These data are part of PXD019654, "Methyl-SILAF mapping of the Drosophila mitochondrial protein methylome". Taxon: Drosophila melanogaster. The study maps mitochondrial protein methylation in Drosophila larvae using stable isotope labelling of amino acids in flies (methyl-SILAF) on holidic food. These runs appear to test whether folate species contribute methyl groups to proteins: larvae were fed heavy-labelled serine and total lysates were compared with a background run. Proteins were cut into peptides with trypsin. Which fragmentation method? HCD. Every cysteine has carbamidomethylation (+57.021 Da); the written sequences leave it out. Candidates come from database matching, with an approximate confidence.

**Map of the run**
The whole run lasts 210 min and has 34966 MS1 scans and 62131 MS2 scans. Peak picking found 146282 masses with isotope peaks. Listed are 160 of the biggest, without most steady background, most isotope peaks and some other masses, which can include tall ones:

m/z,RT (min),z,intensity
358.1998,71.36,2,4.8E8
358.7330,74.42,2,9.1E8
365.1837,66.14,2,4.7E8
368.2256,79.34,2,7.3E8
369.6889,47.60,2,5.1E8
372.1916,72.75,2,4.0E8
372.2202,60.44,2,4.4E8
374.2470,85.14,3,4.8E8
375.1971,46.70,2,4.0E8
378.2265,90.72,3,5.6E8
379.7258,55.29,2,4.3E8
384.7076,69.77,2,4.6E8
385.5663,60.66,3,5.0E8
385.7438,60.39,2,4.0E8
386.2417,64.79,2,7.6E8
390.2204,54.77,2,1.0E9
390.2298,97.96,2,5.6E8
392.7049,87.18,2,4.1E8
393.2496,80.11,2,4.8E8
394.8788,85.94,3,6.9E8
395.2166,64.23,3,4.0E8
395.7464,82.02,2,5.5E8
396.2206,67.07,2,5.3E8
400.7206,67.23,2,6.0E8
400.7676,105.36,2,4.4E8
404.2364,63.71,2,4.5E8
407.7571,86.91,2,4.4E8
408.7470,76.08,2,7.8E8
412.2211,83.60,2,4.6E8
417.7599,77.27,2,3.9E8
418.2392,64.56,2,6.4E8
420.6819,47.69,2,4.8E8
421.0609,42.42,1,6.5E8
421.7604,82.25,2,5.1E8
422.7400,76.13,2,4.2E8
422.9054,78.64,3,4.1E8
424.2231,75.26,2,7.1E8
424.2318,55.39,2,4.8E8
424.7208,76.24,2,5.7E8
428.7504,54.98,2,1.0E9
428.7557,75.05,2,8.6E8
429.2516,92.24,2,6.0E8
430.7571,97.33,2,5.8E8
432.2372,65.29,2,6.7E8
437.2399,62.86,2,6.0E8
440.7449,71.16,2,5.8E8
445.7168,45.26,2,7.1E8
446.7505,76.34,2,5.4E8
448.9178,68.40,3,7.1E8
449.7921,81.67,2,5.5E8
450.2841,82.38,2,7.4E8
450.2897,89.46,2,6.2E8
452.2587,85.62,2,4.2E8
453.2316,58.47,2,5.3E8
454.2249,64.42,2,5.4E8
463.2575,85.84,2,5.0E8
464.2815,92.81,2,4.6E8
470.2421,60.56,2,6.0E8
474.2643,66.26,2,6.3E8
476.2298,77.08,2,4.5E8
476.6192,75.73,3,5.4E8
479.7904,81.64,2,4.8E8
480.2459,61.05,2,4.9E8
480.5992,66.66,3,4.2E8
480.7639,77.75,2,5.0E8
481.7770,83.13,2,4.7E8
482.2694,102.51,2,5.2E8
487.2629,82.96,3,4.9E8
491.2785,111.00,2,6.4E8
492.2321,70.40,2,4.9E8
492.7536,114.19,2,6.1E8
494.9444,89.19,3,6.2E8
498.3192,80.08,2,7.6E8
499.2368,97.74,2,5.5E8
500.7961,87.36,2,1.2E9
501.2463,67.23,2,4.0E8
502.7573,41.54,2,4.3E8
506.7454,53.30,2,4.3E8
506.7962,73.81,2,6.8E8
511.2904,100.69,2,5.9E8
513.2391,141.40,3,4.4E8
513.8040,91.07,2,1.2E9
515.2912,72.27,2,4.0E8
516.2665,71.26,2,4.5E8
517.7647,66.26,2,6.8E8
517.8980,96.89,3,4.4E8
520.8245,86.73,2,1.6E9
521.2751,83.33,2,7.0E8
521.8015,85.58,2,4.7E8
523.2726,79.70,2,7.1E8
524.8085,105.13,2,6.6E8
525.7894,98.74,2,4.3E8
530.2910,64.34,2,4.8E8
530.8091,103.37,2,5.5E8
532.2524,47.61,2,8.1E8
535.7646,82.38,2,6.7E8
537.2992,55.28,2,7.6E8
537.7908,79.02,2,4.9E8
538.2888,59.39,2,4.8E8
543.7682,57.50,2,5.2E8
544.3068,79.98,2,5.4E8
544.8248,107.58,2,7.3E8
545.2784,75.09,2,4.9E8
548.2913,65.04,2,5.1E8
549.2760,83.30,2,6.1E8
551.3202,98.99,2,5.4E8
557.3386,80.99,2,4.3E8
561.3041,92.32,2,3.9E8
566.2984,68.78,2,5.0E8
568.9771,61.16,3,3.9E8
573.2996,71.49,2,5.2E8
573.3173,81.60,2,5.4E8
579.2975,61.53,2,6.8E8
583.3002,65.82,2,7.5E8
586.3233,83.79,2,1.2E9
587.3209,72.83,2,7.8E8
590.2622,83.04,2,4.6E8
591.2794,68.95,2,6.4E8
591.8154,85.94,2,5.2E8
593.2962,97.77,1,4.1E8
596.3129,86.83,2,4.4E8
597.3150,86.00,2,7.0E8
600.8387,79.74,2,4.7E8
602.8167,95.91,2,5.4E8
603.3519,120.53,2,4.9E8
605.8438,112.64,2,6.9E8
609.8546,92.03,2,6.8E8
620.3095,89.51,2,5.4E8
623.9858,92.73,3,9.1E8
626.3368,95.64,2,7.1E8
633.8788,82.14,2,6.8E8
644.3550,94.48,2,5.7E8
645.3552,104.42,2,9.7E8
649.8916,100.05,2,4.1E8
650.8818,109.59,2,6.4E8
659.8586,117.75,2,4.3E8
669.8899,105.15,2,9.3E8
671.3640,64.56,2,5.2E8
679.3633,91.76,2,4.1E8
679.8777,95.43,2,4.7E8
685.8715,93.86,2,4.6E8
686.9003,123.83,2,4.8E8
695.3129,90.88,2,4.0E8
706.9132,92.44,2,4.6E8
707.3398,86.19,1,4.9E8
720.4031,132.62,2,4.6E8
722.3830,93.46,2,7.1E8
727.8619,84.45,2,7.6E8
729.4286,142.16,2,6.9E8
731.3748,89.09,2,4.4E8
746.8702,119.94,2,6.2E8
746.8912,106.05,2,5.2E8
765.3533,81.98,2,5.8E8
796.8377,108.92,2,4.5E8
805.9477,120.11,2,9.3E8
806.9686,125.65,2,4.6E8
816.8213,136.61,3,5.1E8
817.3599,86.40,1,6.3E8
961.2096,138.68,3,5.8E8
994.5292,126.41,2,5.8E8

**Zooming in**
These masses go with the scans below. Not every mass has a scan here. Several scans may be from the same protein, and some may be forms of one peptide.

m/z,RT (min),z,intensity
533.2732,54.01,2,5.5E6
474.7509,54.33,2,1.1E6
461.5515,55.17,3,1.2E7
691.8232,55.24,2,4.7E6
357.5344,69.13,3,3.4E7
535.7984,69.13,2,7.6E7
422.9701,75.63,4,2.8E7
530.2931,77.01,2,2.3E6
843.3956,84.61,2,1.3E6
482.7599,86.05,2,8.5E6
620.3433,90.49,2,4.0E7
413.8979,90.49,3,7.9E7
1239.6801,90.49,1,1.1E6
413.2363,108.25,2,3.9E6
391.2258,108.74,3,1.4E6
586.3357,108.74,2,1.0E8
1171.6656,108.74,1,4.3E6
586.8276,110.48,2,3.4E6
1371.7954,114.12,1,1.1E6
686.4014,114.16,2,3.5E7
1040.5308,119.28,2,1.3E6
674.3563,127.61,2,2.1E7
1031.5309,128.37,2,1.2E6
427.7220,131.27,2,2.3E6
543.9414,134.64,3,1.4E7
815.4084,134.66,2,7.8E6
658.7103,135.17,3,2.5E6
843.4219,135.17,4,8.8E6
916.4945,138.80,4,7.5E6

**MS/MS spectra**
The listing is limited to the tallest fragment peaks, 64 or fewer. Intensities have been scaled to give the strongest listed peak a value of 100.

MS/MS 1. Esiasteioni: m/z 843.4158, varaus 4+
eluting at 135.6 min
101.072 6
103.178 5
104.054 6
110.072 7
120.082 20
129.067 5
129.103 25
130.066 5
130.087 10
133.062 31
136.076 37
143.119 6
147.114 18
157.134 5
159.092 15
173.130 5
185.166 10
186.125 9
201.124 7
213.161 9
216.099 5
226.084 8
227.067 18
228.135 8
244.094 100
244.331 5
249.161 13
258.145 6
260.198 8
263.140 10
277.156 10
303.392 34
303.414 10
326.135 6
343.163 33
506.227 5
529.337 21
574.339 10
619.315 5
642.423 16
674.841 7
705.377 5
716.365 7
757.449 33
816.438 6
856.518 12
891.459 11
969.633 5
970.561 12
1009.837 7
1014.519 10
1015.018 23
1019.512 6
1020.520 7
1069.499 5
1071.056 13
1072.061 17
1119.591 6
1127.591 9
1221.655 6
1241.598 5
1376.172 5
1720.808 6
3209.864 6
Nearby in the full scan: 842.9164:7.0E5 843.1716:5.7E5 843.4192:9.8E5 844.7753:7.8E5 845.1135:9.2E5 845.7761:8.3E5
Rank 1: unidentified

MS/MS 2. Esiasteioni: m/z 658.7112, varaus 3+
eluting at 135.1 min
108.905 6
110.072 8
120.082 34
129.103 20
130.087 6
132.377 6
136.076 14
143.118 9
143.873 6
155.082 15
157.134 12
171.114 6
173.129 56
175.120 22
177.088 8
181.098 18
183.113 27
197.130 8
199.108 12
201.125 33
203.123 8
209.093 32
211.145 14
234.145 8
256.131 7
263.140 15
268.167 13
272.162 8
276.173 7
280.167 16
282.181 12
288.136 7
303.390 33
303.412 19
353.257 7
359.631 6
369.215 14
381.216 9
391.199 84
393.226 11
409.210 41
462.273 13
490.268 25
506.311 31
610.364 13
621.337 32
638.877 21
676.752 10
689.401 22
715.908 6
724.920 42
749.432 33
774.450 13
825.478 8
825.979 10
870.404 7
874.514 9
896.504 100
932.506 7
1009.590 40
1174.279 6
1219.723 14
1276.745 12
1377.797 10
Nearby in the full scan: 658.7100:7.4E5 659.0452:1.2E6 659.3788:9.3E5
Rank 1: EPVTVATGPLIFKDIAFR
Match confidence: 99%
Protein: Enoyl-[acyl-carrier-protein] reductase, mitochondrial (Mecr, Q9V6U9)
Interpreted peaks: 896.504 (y7); 391.199 (FKD internal); 173.129 (VT-CO internal); 724.920 (y13++); 409.210 (b4-H2O); 1009.590 (y8); 120.082 (immonium F); 749.432 (y6); 201.125 (VT internal); 621.337 (y5); 209.093 (b2-H2O); 506.311 (y4); 183.113 (VT-H2O internal); 689.401 (y12++); 175.120 (y1); 638.877 (y11++); 155.082 (GP internal); 369.215 (TGPL internal); 1219.723 (y10); 211.145 (PL internal); 268.167 (GPL internal); 610.364 (y10++); 774.450 (y14++); 199.108 (a2); 1276.745 (y11); 393.226 (y3); 1377.797 (y12); 143.118 (VA-CO internal); 874.514 (y16++); 272.162 (TVA internal); 197.130 (PV internal); 256.131 (TGP internal); 276.173 (FK internal); 171.114 (VA internal); 715.908 (y13-H2O++)

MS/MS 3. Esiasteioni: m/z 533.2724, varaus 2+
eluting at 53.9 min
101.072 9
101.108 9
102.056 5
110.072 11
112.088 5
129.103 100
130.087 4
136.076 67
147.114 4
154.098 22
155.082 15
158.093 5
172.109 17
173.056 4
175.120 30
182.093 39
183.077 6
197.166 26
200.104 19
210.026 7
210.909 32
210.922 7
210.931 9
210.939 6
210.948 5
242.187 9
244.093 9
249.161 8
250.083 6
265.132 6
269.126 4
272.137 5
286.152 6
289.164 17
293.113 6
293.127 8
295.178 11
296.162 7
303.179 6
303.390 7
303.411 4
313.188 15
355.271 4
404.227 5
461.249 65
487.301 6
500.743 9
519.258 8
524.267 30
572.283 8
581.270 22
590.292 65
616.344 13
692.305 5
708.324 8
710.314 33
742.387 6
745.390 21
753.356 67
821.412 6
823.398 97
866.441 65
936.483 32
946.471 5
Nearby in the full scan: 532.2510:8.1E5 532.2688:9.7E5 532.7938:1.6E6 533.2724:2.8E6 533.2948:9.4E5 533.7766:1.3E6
Rank 1: QALYEGTQR
Match confidence: 99%
Protein: Cytochrome c oxidase assembly protein COX20, mitochondrial (l(3)87Df, Q9VG00)
Interpreted peaks: 753.356 (y6); 136.076 (immonium Y); 590.292 (y5); 866.441 (y7); 461.249 (y4); 182.093 (b2-H2O); 524.267 (precursor-H2O++); 175.120 (y1); 200.104 (b2); 172.109 (a2); 313.188 (b3); 295.178 (b3-H2O); 101.072 (a1); 572.283 (y5-H2O); 296.162 (b3-NH3); 286.152 (y2-NH3); 183.077 (b2-NH3); 293.113 (YE internal); 303.179 (y2); 102.056 (immonium E); 158.093 (y1-NH3); 112.088 (immonium R-NH3); 404.227 (y3)
Looks chimeric with: KIIEYENR (2+, m/z 532.79): 242.187 (b2); 289.164 (y2); 355.271 (b3); 581.270 (y4); 710.314 (y5); 823.398 (y6); 936.483 (y7)

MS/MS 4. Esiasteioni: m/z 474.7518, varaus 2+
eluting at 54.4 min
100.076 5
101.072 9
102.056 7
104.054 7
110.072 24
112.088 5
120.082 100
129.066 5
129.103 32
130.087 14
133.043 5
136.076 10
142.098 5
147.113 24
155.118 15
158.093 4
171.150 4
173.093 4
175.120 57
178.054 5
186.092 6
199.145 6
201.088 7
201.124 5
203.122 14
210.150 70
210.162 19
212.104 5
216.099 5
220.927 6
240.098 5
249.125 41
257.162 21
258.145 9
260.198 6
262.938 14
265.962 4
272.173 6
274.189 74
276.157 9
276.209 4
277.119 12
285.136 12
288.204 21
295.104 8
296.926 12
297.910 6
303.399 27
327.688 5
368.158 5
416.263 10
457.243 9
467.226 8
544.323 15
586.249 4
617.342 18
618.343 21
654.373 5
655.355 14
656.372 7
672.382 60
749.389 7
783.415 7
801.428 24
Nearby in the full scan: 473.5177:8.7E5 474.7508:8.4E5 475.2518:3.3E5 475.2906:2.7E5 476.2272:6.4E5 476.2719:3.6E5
Rank 1: FEQQQLR
Match confidence: 99%
Protein: Cytochrome c oxidase assembly protein COX20, mitochondrial (l(3)87Df, Q9VG00)
Interpreted peaks: 120.082 (immonium F); 672.382 (y5); 175.120 (y1); 249.125 (a2); 801.428 (y6); 288.204 (y2); 544.323 (y4); 655.355 (y5-NH3); 277.119 (b2); 416.263 (y3); 101.072 (immonium Q); 783.415 (y6-H2O); 102.056 (immonium E); 112.088 (immonium R-NH3); 158.093 (y1-NH3)

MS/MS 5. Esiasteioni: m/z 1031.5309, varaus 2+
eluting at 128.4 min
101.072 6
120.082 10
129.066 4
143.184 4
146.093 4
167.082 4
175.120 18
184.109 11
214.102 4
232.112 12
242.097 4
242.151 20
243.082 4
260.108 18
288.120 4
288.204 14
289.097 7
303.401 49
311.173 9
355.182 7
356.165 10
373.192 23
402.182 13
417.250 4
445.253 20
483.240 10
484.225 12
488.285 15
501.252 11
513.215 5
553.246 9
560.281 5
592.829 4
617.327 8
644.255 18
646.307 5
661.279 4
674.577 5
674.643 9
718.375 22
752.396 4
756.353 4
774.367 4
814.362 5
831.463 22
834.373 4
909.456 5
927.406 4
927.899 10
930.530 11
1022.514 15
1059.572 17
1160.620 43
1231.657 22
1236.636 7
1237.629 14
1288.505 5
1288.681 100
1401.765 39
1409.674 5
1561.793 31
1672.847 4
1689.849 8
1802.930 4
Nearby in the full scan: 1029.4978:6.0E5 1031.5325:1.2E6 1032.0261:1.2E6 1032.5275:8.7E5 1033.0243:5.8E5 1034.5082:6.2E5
Rank 1: QMLQCLGATEVLTEAEIR
Match confidence: 90%
Protein: Enoyl-[acyl-carrier-protein] reductase, mitochondrial (Mecr, Q9V6U9)
Interpreted peaks: 1288.681 (y12); 1160.620 (y10); 1401.765 (y13); 1561.793 (y14); 373.192 (b3); 831.463 (y7); 718.375 (y6); 1231.657 (y11); 242.151 (LQ internal); 644.255 (b5-NH3); 175.120 (y1); 260.108 (b2); 1059.572 (y9); 488.285 (y4); 1022.514 (precursor-H2O++); 288.204 (y2); 402.182 (LQC internal); 232.112 (a2); 484.225 (b4-NH3); 930.530 (y8); 501.252 (b4); 356.165 (b3-NH3); 483.240 (b4-H2O); 617.327 (y5); 1689.849 (y15); 289.097 (QC internal); 355.182 (b3-H2O); 101.072 (a1); 814.362 (b7-NH3); 774.367 (b6); 661.279 (b5); 417.250 (y3); 1802.930 (y16); 243.082 (b2-NH3); 756.353 (b6-H2O); 242.097 (b2-H2O); 129.066 (GA internal)

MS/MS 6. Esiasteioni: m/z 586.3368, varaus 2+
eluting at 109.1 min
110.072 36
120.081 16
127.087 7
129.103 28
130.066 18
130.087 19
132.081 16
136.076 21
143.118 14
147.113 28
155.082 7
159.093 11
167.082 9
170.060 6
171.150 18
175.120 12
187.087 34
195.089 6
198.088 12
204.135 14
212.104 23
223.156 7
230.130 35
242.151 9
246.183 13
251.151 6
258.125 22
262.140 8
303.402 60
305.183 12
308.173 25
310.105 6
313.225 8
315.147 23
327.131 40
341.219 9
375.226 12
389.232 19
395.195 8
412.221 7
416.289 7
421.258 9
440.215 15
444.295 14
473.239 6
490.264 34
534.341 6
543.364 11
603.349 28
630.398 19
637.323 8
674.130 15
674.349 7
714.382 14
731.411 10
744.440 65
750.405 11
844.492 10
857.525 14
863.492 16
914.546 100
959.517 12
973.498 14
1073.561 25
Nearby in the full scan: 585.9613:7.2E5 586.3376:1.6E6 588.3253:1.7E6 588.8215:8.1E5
Rank 1: AWGINSVGIVR
Match confidence: 99%
Protein: Enoyl-[acyl-carrier-protein] reductase, mitochondrial (Mecr, Q9V6U9)
Interpreted peaks: 914.546 (y9); 744.440 (y7); 230.130 (a2); 315.147 (b3); 258.125 (b2); 630.398 (y6); 857.525 (y8); 444.295 (y4); 175.120 (y1); 159.093 (immonium W); 543.364 (y5)

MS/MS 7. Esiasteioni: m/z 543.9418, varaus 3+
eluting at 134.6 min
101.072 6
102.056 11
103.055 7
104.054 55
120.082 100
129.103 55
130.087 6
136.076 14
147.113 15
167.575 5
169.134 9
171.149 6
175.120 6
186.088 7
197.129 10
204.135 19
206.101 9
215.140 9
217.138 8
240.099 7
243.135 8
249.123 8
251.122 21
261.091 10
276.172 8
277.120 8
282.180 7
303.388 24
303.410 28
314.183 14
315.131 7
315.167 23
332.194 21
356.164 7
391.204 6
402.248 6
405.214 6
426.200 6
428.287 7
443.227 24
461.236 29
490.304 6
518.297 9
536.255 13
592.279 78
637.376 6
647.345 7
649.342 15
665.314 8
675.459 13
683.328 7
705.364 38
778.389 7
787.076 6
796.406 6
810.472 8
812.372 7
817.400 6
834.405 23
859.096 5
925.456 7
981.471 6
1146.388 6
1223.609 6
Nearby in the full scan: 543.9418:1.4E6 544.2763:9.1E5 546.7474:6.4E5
Rank 1: MFKEIFELMEQGK
Match confidence: 99%
Protein: Enoyl-[acyl-carrier-protein] reductase, mitochondrial (Mecr, Q9V6U9)
Interpreted peaks: 120.082 (immonium F); 592.279 (y5); 104.054 (immonium M); 129.103 (y1-H2O); 705.364 (y6); 461.236 (y4); 443.227 (y4-H2O); 834.405 (y7); 315.167 (y3-NH3); 251.122 (a2); 332.194 (y3); 204.135 (y2); 649.342 (b5); 147.113 (y1); 314.183 (y3-H2O); 536.255 (b4); 102.056 (immonium E); 261.091 (ME internal); 215.140 (EI-CO internal); 518.297 (FKEI internal); 243.135 (EI internal); 249.123 (FE-CO internal); 277.120 (FE internal); 276.172 (FK internal); 925.456 (b7); 186.088 (QG internal); 315.131 (EQG internal); 1223.609 (y10); 405.214 (FKE internal); 796.406 (b6); 981.471 (y8); 130.087 (y1-NH3); 101.072 (immonium Q)

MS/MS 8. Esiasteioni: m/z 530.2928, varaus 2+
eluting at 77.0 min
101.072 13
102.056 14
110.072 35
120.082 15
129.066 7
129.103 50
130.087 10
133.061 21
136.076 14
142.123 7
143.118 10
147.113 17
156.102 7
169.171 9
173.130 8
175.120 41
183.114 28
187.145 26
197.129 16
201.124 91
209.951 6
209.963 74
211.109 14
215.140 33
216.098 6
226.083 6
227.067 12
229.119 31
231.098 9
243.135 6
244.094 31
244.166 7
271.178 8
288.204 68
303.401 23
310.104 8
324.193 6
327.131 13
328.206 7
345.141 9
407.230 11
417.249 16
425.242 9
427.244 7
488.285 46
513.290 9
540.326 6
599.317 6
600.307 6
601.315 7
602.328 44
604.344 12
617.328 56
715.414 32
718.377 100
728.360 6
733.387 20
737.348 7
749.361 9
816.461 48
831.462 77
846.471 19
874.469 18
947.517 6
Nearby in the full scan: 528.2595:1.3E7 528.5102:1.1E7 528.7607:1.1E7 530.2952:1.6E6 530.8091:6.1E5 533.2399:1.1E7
Against scan 5, the neutral mass is about 1002.48 Da lighter. The peaks in common include scan 5's y1, y2, y3, y4, y5, y6 and y7.
Rank 1: EVLTEAEIR
Match confidence: 99%
Protein: Enoyl-[acyl-carrier-protein] reductase, mitochondrial (Mecr, Q9V6U9)
Interpreted peaks: 718.377 (y6); 201.124 (a2); 831.462 (y7); 288.204 (y2); 617.328 (y5); 488.285 (y4); 175.120 (y1); 215.140 (LT internal); 229.119 (b2); 187.145 (LT-CO internal); 197.129 (LT-H2O internal); 417.249 (y3); 102.056 (a1); 211.109 (b2-H2O); 407.230 (y7-H2O++); 231.098 (TE internal); 425.242 (b4-H2O); 271.178 (y2-NH3); 599.317 (y5-H2O); 243.135 (EI internal); 600.307 (y5-NH3); 324.193 (b3-H2O)

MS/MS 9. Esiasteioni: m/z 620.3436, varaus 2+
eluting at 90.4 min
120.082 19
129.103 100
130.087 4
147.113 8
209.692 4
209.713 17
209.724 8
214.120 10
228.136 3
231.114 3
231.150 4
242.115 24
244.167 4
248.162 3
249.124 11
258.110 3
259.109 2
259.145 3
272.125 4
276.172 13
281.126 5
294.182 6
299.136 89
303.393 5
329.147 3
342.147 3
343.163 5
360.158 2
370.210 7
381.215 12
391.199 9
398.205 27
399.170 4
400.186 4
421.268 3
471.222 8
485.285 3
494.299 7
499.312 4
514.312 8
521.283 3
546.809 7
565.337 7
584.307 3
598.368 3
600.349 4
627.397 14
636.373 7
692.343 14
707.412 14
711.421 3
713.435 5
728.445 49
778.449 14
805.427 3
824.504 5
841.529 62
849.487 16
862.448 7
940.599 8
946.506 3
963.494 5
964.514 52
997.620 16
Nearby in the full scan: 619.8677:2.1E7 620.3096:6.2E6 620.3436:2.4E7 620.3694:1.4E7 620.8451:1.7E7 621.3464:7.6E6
Rank 1: FKDAAAAALSFK
Match confidence: 99%
Protein: Enoyl-[acyl-carrier-protein] reductase, mitochondrial (Mecr, Q9V6U9)
Interpreted peaks: 129.103 (y1-H2O); 964.514 (y10); 120.082 (immonium F); 849.487 (y9); 778.449 (y8); 707.412 (y7); 276.172 (b2); 381.215 (y3); 214.120 (AAA internal); 391.199 (b3); 147.113 (y1); 494.299 (y4); 636.373 (y6); 546.809 (y11++); 565.337 (y5); 294.182 (y2); 130.087 (y1-NH3); 946.506 (b10); 259.145 (b2-NH3); 258.110 (DAA internal); 329.147 (DAAA internal)
Looks chimeric with: EFTGLGNCLTK (2+, m/z 620.31): 248.162 (y2); 692.343 (y6); 805.427 (y7); 862.448 (y8); 963.494 (y9)

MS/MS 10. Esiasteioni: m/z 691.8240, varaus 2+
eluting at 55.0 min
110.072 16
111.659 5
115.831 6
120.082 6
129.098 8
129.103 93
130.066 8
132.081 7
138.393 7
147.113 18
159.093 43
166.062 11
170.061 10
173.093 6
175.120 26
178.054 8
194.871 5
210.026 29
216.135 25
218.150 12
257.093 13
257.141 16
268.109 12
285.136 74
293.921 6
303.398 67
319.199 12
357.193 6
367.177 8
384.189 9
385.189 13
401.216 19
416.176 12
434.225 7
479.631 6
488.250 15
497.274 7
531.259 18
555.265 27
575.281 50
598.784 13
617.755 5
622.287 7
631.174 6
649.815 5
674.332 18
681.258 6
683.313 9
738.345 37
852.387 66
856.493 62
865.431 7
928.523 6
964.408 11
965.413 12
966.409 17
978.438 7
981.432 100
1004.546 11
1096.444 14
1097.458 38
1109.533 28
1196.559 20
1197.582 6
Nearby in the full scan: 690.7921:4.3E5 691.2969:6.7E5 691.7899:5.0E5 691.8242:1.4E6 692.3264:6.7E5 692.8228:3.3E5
Rank 1: WSKENYSSPER
Match confidence: 99%
Protein: Enoyl-[acyl-carrier-protein] reductase, mitochondrial (Mecr, Q9V6U9)
Interpreted peaks: 981.432 (y8); 852.387 (y7); 575.281 (y5); 159.093 (immonium W); 738.345 (y6); 1109.533 (y9); 555.265 (y9++); 175.120 (y1); 216.135 (SK internal); 1196.559 (y10); 401.216 (y3); 531.259 (b4); 488.250 (y4); 598.784 (y10++); 385.189 (b3-NH3); 965.413 (b8-NH3); 683.313 (precursor-NH3++); 384.189 (y3-NH3)

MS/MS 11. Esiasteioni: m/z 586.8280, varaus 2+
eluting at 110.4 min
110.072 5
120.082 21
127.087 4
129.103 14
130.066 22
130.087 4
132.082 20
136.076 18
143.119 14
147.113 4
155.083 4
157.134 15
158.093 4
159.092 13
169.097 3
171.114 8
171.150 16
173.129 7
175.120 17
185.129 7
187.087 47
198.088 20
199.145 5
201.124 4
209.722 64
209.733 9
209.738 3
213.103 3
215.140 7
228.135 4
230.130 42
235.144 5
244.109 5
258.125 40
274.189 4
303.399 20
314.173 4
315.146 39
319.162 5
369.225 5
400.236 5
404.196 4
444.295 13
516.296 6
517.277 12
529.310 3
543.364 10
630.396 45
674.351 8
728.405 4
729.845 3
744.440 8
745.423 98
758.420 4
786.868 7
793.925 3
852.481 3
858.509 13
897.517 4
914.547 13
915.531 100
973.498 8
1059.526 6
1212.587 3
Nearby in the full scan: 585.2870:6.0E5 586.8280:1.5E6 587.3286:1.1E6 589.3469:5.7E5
Against scan 6, the neutral mass is about 0.98 Da heavier. The peaks in common include scan 6's b2, b3, y1, y4, y5 and y6. Moved by the same mass: scan 6's y7 to 745.423, y8 to 858.509, y9 to 915.531.
Rank 1: AWGIN(deam)SVGIVR
Match confidence: 99%
Protein: Enoyl-[acyl-carrier-protein] reductase, mitochondrial (Mecr, Q9V6U9)
Interpreted peaks: 915.531 (y9); 745.423 (y7); 630.396 (y6); 230.130 (a2); 258.125 (b2); 315.146 (b3); 175.120 (y1); 143.119 (GI-CO internal); 444.295 (y4); 858.509 (y8); 159.092 (immonium W); 543.364 (y5); 171.114 (GI internal); 244.109 (WG internal); 897.517 (y9-H2O); 274.189 (y2); 158.093 (y1-NH3)

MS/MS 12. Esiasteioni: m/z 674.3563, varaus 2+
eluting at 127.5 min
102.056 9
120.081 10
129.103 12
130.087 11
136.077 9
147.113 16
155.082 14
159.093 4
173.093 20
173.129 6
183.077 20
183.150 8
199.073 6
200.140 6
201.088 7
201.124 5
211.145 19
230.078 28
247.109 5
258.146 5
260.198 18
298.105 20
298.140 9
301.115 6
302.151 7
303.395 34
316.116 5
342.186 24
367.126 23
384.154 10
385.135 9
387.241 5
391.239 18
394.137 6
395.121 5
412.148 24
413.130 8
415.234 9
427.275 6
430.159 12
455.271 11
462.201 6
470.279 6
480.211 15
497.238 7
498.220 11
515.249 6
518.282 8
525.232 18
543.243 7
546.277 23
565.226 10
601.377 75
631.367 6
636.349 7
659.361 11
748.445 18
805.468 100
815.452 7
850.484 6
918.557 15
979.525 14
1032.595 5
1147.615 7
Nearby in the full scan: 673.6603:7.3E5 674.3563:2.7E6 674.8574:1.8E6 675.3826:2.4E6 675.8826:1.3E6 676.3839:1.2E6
Rank 1: EADNIGFPLMIK
Match confidence: 75%
Alternatives: other, probability 25%
Interpreted peaks: 805.468 (y7); 601.377 (y5); 230.078 (DN internal); 412.148 (b4-H2O); 342.186 (PLM internal); 183.077 (b2-H2O); 298.105 (b3-H2O); 173.093 (a2); 211.145 (PL internal); 391.239 (y3); 525.232 (b5-H2O); 260.198 (y2); 748.445 (y6); 147.113 (y1); 918.557 (y8); 430.159 (b4); 129.103 (y1-H2O); 455.271 (PLMI internal); 130.087 (y1-NH3); 120.081 (immonium F); 415.234 (IGFP internal); 102.056 (a1); 413.130 (b4-NH3); 183.150 (PL-CO internal); 201.088 (b2); 1147.615 (y10); 543.243 (b5); 302.151 (GFP internal); 515.249 (a5); 301.115 (ADN internal); 1032.595 (y9); 316.116 (b3)

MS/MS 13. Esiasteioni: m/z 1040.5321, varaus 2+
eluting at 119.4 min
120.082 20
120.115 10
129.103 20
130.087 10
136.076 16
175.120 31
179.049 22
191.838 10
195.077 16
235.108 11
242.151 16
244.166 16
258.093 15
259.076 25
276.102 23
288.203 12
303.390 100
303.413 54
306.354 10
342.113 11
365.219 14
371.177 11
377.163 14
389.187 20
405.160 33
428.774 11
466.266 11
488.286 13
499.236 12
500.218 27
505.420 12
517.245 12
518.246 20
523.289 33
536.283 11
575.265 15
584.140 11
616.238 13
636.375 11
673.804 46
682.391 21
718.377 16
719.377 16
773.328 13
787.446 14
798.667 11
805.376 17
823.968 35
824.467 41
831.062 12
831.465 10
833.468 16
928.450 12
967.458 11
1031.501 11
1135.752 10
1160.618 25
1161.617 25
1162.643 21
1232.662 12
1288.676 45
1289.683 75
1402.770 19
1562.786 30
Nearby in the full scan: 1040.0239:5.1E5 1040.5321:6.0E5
Rank 1: QM(ox)LQCLGATEVLTEAEIR with an M+2 precursor
Match confidence: 90%
Protein: Enoyl-[acyl-carrier-protein] reductase, mitochondrial (Mecr, Q9V6U9)
Interpreted peaks: 1289.683 (y12 isotope); 1288.676 (y12); 175.120 (y1); 500.218 (b4-NH3); 1161.617 (y10 isotope); 1160.618 (y10); 259.076 (b2-NH3); 276.102 (b2); 518.246 (b4 isotope); 389.187 (b3); 719.377 (y6 isotope); 718.377 (y6); 242.151 (LGA internal); 258.093 (b2-H2O); 773.328 (b6-NH3); 488.286 (y4); 288.203 (y2); 517.245 (b4); 499.236 (b4-H2O); 371.177 (b3-H2O); 831.465 (y7)

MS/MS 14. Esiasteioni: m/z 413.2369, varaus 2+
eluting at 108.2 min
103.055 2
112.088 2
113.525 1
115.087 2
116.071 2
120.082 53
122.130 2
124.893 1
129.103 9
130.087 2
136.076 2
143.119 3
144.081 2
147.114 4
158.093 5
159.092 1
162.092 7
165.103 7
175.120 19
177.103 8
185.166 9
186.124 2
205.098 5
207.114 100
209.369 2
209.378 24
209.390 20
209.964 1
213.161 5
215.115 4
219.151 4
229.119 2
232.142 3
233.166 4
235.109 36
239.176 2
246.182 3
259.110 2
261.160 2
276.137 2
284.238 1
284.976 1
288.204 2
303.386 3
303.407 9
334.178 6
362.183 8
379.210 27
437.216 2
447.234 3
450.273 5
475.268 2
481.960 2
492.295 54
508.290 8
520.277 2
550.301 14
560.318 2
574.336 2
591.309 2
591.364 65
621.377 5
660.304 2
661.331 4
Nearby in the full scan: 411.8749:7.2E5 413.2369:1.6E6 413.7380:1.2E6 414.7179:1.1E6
Rank 1: SFVIFGR
Match confidence: 98%
Protein: Cytochrome c oxidase assembly protein COX20, mitochondrial (l(3)87Df, Q9VG00)
Interpreted peaks: 207.114 (a2); 591.364 (y5); 492.295 (y4); 120.082 (immonium F); 235.109 (b2); 379.210 (y3); 175.120 (y1); 185.166 (VI-CO internal); 362.183 (y3-NH3); 177.103 (FG-CO internal); 334.178 (b3); 213.161 (VI internal); 205.098 (FG internal); 158.093 (y1-NH3); 215.115 (y2-NH3); 233.166 (IF-CO internal); 232.142 (y2); 574.336 (y5-NH3); 112.088 (immonium R-NH3); 475.268 (y4-NH3); 261.160 (IF internal)

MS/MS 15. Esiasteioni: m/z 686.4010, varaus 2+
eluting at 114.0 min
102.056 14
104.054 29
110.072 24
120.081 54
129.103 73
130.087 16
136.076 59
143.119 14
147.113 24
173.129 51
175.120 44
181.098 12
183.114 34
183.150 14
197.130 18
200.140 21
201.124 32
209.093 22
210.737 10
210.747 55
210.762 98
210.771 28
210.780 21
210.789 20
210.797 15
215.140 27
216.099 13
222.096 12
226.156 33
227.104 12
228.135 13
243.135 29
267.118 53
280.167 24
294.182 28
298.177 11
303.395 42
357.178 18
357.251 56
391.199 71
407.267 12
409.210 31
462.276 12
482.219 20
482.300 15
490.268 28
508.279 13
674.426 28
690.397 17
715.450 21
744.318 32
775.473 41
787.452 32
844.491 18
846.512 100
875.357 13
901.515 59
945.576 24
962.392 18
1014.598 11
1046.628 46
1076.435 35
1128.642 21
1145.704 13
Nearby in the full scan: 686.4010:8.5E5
Compared with scan 2, the neutral mass is about 602.32 Da lighter. Shifted by that mass: that scan's y6 to 147.113 (y1 here), y7 to 294.182 (y2 here), y8 to 407.267 (y3 here), y11 to 674.426 (y6 here), y12 to 775.473 (y7 here).
Rank 1: EPVTVATGPLIFK
Match confidence: 99%
Protein: Enoyl-[acyl-carrier-protein] reductase, mitochondrial (Mecr, Q9V6U9)
Interpreted peaks: 846.512 (y8); 129.103 (y1-H2O); 120.081 (immonium F); 1046.628 (y10); 775.473 (y7); 409.210 (b4-H2O); 674.426 (y6); 294.182 (y2); 945.576 (y9); 147.113 (y1); 209.093 (b2-H2O); 130.087 (y1-NH3); 102.056 (a1); 508.279 (b5-H2O); 1145.704 (y11); 227.104 (b2); 407.267 (y3); 298.177 (a3)
Looks chimeric with: MYNSMFDCFR (2+, m/z 685.77): 175.120 (y1); 482.219 (y3); 744.318 (y5); 875.357 (y6); 962.392 (y7); 1076.435 (y8)

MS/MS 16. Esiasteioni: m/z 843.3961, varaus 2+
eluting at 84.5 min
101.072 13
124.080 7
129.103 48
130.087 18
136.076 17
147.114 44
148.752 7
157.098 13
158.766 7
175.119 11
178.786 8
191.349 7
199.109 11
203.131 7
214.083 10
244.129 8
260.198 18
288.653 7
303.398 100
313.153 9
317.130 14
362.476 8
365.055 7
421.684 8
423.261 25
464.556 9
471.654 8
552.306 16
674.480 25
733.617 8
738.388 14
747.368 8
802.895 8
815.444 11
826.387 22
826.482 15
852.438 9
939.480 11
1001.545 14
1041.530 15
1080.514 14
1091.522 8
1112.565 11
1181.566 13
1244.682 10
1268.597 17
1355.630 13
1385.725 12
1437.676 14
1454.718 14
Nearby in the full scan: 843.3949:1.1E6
Rank 1: no confident match

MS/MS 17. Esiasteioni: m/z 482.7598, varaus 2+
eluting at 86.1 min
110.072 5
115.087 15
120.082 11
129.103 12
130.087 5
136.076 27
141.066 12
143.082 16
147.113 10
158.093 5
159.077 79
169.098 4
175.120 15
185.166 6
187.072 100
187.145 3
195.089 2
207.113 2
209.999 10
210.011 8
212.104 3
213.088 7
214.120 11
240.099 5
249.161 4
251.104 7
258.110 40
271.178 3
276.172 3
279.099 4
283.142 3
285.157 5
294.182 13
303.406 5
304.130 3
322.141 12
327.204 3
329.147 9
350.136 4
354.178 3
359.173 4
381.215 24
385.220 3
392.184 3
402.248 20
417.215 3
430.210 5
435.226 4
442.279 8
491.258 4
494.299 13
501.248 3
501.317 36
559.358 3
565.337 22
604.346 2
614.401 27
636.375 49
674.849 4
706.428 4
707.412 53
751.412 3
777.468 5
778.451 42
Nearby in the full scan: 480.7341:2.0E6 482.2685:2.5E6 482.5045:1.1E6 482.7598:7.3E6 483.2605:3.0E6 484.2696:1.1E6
Compared with scan 9, the neutral mass is about 275.17 Da lighter. The peaks in common include scan 9's y1, y2, y3, y4, y5, y6, y7 and y8.
Rank 1: DAAAAALSFK
Match confidence: 99%
Protein: Enoyl-[acyl-carrier-protein] reductase, mitochondrial (Mecr, Q9V6U9)
Interpreted peaks: 187.072 (b2); 159.077 (a2); 707.412 (y7); 636.375 (y6); 778.451 (y8); 258.110 (b3); 381.215 (y3); 565.337 (y5); 143.082 (AA internal); 115.087 (AA-CO internal); 294.182 (y2); 494.299 (y4); 129.103 (y1-H2O); 214.120 (AAA internal); 120.082 (immonium F); 147.113 (y1); 329.147 (b4); 285.157 (AAAA internal); 240.099 (b3-H2O); 130.087 (y1-NH3); 327.204 (AAAL internal); 276.172 (y2-H2O)

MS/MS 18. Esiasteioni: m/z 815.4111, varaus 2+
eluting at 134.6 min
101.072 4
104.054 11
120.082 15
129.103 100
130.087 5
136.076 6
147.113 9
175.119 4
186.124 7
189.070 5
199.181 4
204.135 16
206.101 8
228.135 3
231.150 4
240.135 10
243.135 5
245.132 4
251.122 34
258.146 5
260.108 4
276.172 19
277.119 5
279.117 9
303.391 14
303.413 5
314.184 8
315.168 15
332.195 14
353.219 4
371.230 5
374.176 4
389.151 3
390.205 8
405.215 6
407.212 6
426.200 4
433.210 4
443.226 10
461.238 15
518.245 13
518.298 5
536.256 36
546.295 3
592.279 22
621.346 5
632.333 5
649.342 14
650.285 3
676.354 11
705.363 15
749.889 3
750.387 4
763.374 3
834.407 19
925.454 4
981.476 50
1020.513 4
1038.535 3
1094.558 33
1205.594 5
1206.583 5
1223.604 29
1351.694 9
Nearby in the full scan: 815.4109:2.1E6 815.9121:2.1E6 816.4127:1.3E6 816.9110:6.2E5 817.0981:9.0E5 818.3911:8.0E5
Same neutral mass as scan 7, at another charge and at about the same time. The peaks in common include that scan's y2, y3, y4, y5, y6, y7, y8 and y10.
Rank 1: MFKEIFELMEQGK
Match confidence: 99%
Protein: Enoyl-[acyl-carrier-protein] reductase, mitochondrial (Mecr, Q9V6U9)
Interpreted peaks: 129.103 (y1-H2O); 981.476 (y8); 536.256 (b4); 251.122 (a2); 1094.558 (y9); 1223.604 (y10); 592.279 (y5); 276.172 (FK internal); 834.407 (y7); 204.135 (y2); 705.363 (y6); 461.238 (y4); 120.082 (immonium F); 315.168 (y3-NH3); 332.195 (y3); 649.342 (b5); 518.245 (b4-H2O); 676.354 (y11++); 104.054 (immonium M); 240.135 (KE-H2O internal); 443.226 (y4-H2O); 147.113 (y1); 1351.694 (y11); 279.117 (b2); 390.205 (EIF internal); 314.184 (y3-H2O); 186.124 (y2-H2O); 407.212 (b3); 405.215 (FKE internal); 258.146 (KE internal); 371.230 (KEI internal); 243.135 (EI internal); 277.119 (FE internal); 1206.583 (y10-NH3); 130.087 (y1-NH3); 1205.594 (y10-H2O); 518.298 (FKEI internal); 621.346 (a5); 374.176 (ELM internal); 101.072 (immonium Q); 925.454 (b7); 750.387 (y12++ isotope); 245.132 (LM internal); 353.219 (KEI-H2O internal); 389.151 (MEQ internal); 1038.535 (b8); 749.889 (y12++)

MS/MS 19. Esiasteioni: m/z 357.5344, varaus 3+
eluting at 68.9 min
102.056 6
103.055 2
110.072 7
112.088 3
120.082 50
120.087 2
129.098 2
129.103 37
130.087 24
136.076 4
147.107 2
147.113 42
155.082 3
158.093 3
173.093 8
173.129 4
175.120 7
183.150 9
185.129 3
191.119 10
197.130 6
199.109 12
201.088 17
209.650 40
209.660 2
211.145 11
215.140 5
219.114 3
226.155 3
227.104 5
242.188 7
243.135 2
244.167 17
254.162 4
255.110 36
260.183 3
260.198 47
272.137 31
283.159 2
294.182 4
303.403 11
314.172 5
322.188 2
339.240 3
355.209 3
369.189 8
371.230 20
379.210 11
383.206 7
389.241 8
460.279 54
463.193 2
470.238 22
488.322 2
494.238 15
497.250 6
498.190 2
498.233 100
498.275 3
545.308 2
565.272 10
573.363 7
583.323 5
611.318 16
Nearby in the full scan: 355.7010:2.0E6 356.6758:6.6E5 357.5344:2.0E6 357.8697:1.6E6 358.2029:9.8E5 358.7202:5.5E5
Rank 1: DRPEIAELK
Match confidence: 99%
Protein: Enoyl-[acyl-carrier-protein] reductase, mitochondrial (Mecr, Q9V6U9)
Interpreted peaks: 498.233 (b4); 460.279 (y4); 260.198 (y2); 147.113 (y1); 129.103 (y1-H2O); 255.110 (b2-NH3); 272.137 (b2); 130.087 (y1-NH3); 470.238 (a4); 371.230 (y3-H2O); 201.088 (AE internal); 611.318 (b5); 199.109 (PE-CO internal); 173.093 (AE-CO internal); 369.189 (b3); 389.241 (y3); 383.206 (RPE internal); 242.188 (y2-H2O); 573.363 (y5); 102.056 (immonium E); 227.104 (PE internal); 215.140 (EI-CO internal); 314.172 (EIA internal); 583.323 (a5); 254.162 (RP internal); 185.129 (IA internal); 112.088 (immonium R-NH3); 243.135 (EI internal)

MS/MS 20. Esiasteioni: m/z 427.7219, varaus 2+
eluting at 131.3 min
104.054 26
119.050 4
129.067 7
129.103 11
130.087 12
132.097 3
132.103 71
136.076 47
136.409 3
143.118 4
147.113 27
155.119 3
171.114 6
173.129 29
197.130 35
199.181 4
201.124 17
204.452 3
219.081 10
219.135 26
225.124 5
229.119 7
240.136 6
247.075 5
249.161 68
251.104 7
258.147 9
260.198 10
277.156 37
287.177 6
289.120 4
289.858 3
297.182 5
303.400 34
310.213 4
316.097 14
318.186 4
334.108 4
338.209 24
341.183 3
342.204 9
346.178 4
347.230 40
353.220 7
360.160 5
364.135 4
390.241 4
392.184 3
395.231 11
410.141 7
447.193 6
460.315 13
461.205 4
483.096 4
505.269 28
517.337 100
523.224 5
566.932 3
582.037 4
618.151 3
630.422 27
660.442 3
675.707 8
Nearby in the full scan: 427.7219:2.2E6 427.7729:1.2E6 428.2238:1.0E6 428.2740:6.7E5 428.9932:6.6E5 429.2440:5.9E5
Rank 1: YILDMSI
Match confidence: 65%
Alternatives: other, probability 35%
Protein: Enoyl-[acyl-carrier-protein] reductase, mitochondrial (Mecr, Q9V6U9), if the peptide is right
Interpreted peaks: 132.103 (y1); 249.161 (a2); 136.076 (immonium Y); 277.156 (b2); 505.269 (b4); 219.135 (y2); 104.054 (immonium M); 201.124 (y2-H2O); 316.097 (DMS-H2O internal); 342.204 (ILD internal); 447.193 (y4-H2O); 360.160 (LDM internal); 334.108 (DMS internal); 390.241 (b3)

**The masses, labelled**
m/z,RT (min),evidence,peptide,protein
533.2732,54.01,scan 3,QALYEGTQR,l(3)87Df
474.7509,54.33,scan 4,FEQQQLR,l(3)87Df
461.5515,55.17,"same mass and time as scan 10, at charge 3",WSKENYSSPER,Mecr
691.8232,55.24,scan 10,WSKENYSSPER,Mecr
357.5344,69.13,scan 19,DRPEIAELK,Mecr
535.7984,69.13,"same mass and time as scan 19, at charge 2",DRPEIAELK,Mecr
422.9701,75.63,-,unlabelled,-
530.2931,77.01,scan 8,EVLTEAEIR,Mecr
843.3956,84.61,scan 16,unlabelled,-
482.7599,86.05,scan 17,DAAAAALSFK,Mecr
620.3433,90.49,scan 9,FKDAAAAALSFK,Mecr
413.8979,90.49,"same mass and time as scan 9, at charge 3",FKDAAAAALSFK,Mecr
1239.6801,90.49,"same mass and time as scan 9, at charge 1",FKDAAAAALSFK,Mecr
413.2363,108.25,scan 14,SFVIFGR,l(3)87Df
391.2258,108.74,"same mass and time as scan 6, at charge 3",AWGINSVGIVR,Mecr
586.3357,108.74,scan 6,AWGINSVGIVR,Mecr
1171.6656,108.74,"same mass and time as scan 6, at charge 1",AWGINSVGIVR,Mecr
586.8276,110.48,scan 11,AWGIN(deam)SVGIVR,Mecr
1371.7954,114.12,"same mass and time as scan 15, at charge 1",EPVTVATGPLIFK,Mecr
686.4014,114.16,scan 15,EPVTVATGPLIFK,Mecr
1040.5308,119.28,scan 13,QM(ox)LQCLGATEVLTEAEIR with an M+2 precursor,Mecr
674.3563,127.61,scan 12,EADNIGFPLMIK (uncertain),-
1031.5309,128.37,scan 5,QMLQCLGATEVLTEAEIR,Mecr
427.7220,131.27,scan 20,YILDMSI (uncertain),"Mecr, if the peptide is right"
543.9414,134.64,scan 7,MFKEIFELMEQGK,Mecr
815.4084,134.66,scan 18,MFKEIFELMEQGK,Mecr
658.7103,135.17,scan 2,EPVTVATGPLIFKDIAFR,Mecr
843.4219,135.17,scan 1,unlabelled,-
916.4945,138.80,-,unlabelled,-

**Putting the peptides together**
- Scans 2, 5, 6, 7, 8, 9, 10, 11, 13, 15, 17, 18 and 19: 10 peptides of Enoyl-[acyl-carrier-protein] reductase, mitochondrial (Mecr, Q9V6U9). These scans cover residues 186-223, 270-287, 294-304, 307-319 and 333-344 of its 357 residues. Scan 20 may belong here too.
- Scans 3, 4 and 14: 3 peptides of Cytochrome c oxidase assembly protein COX20, mitochondrial (l(3)87Df, Q9VG00). These scans cover residues 11-17, 81-87 and 93-101 of its 110 residues.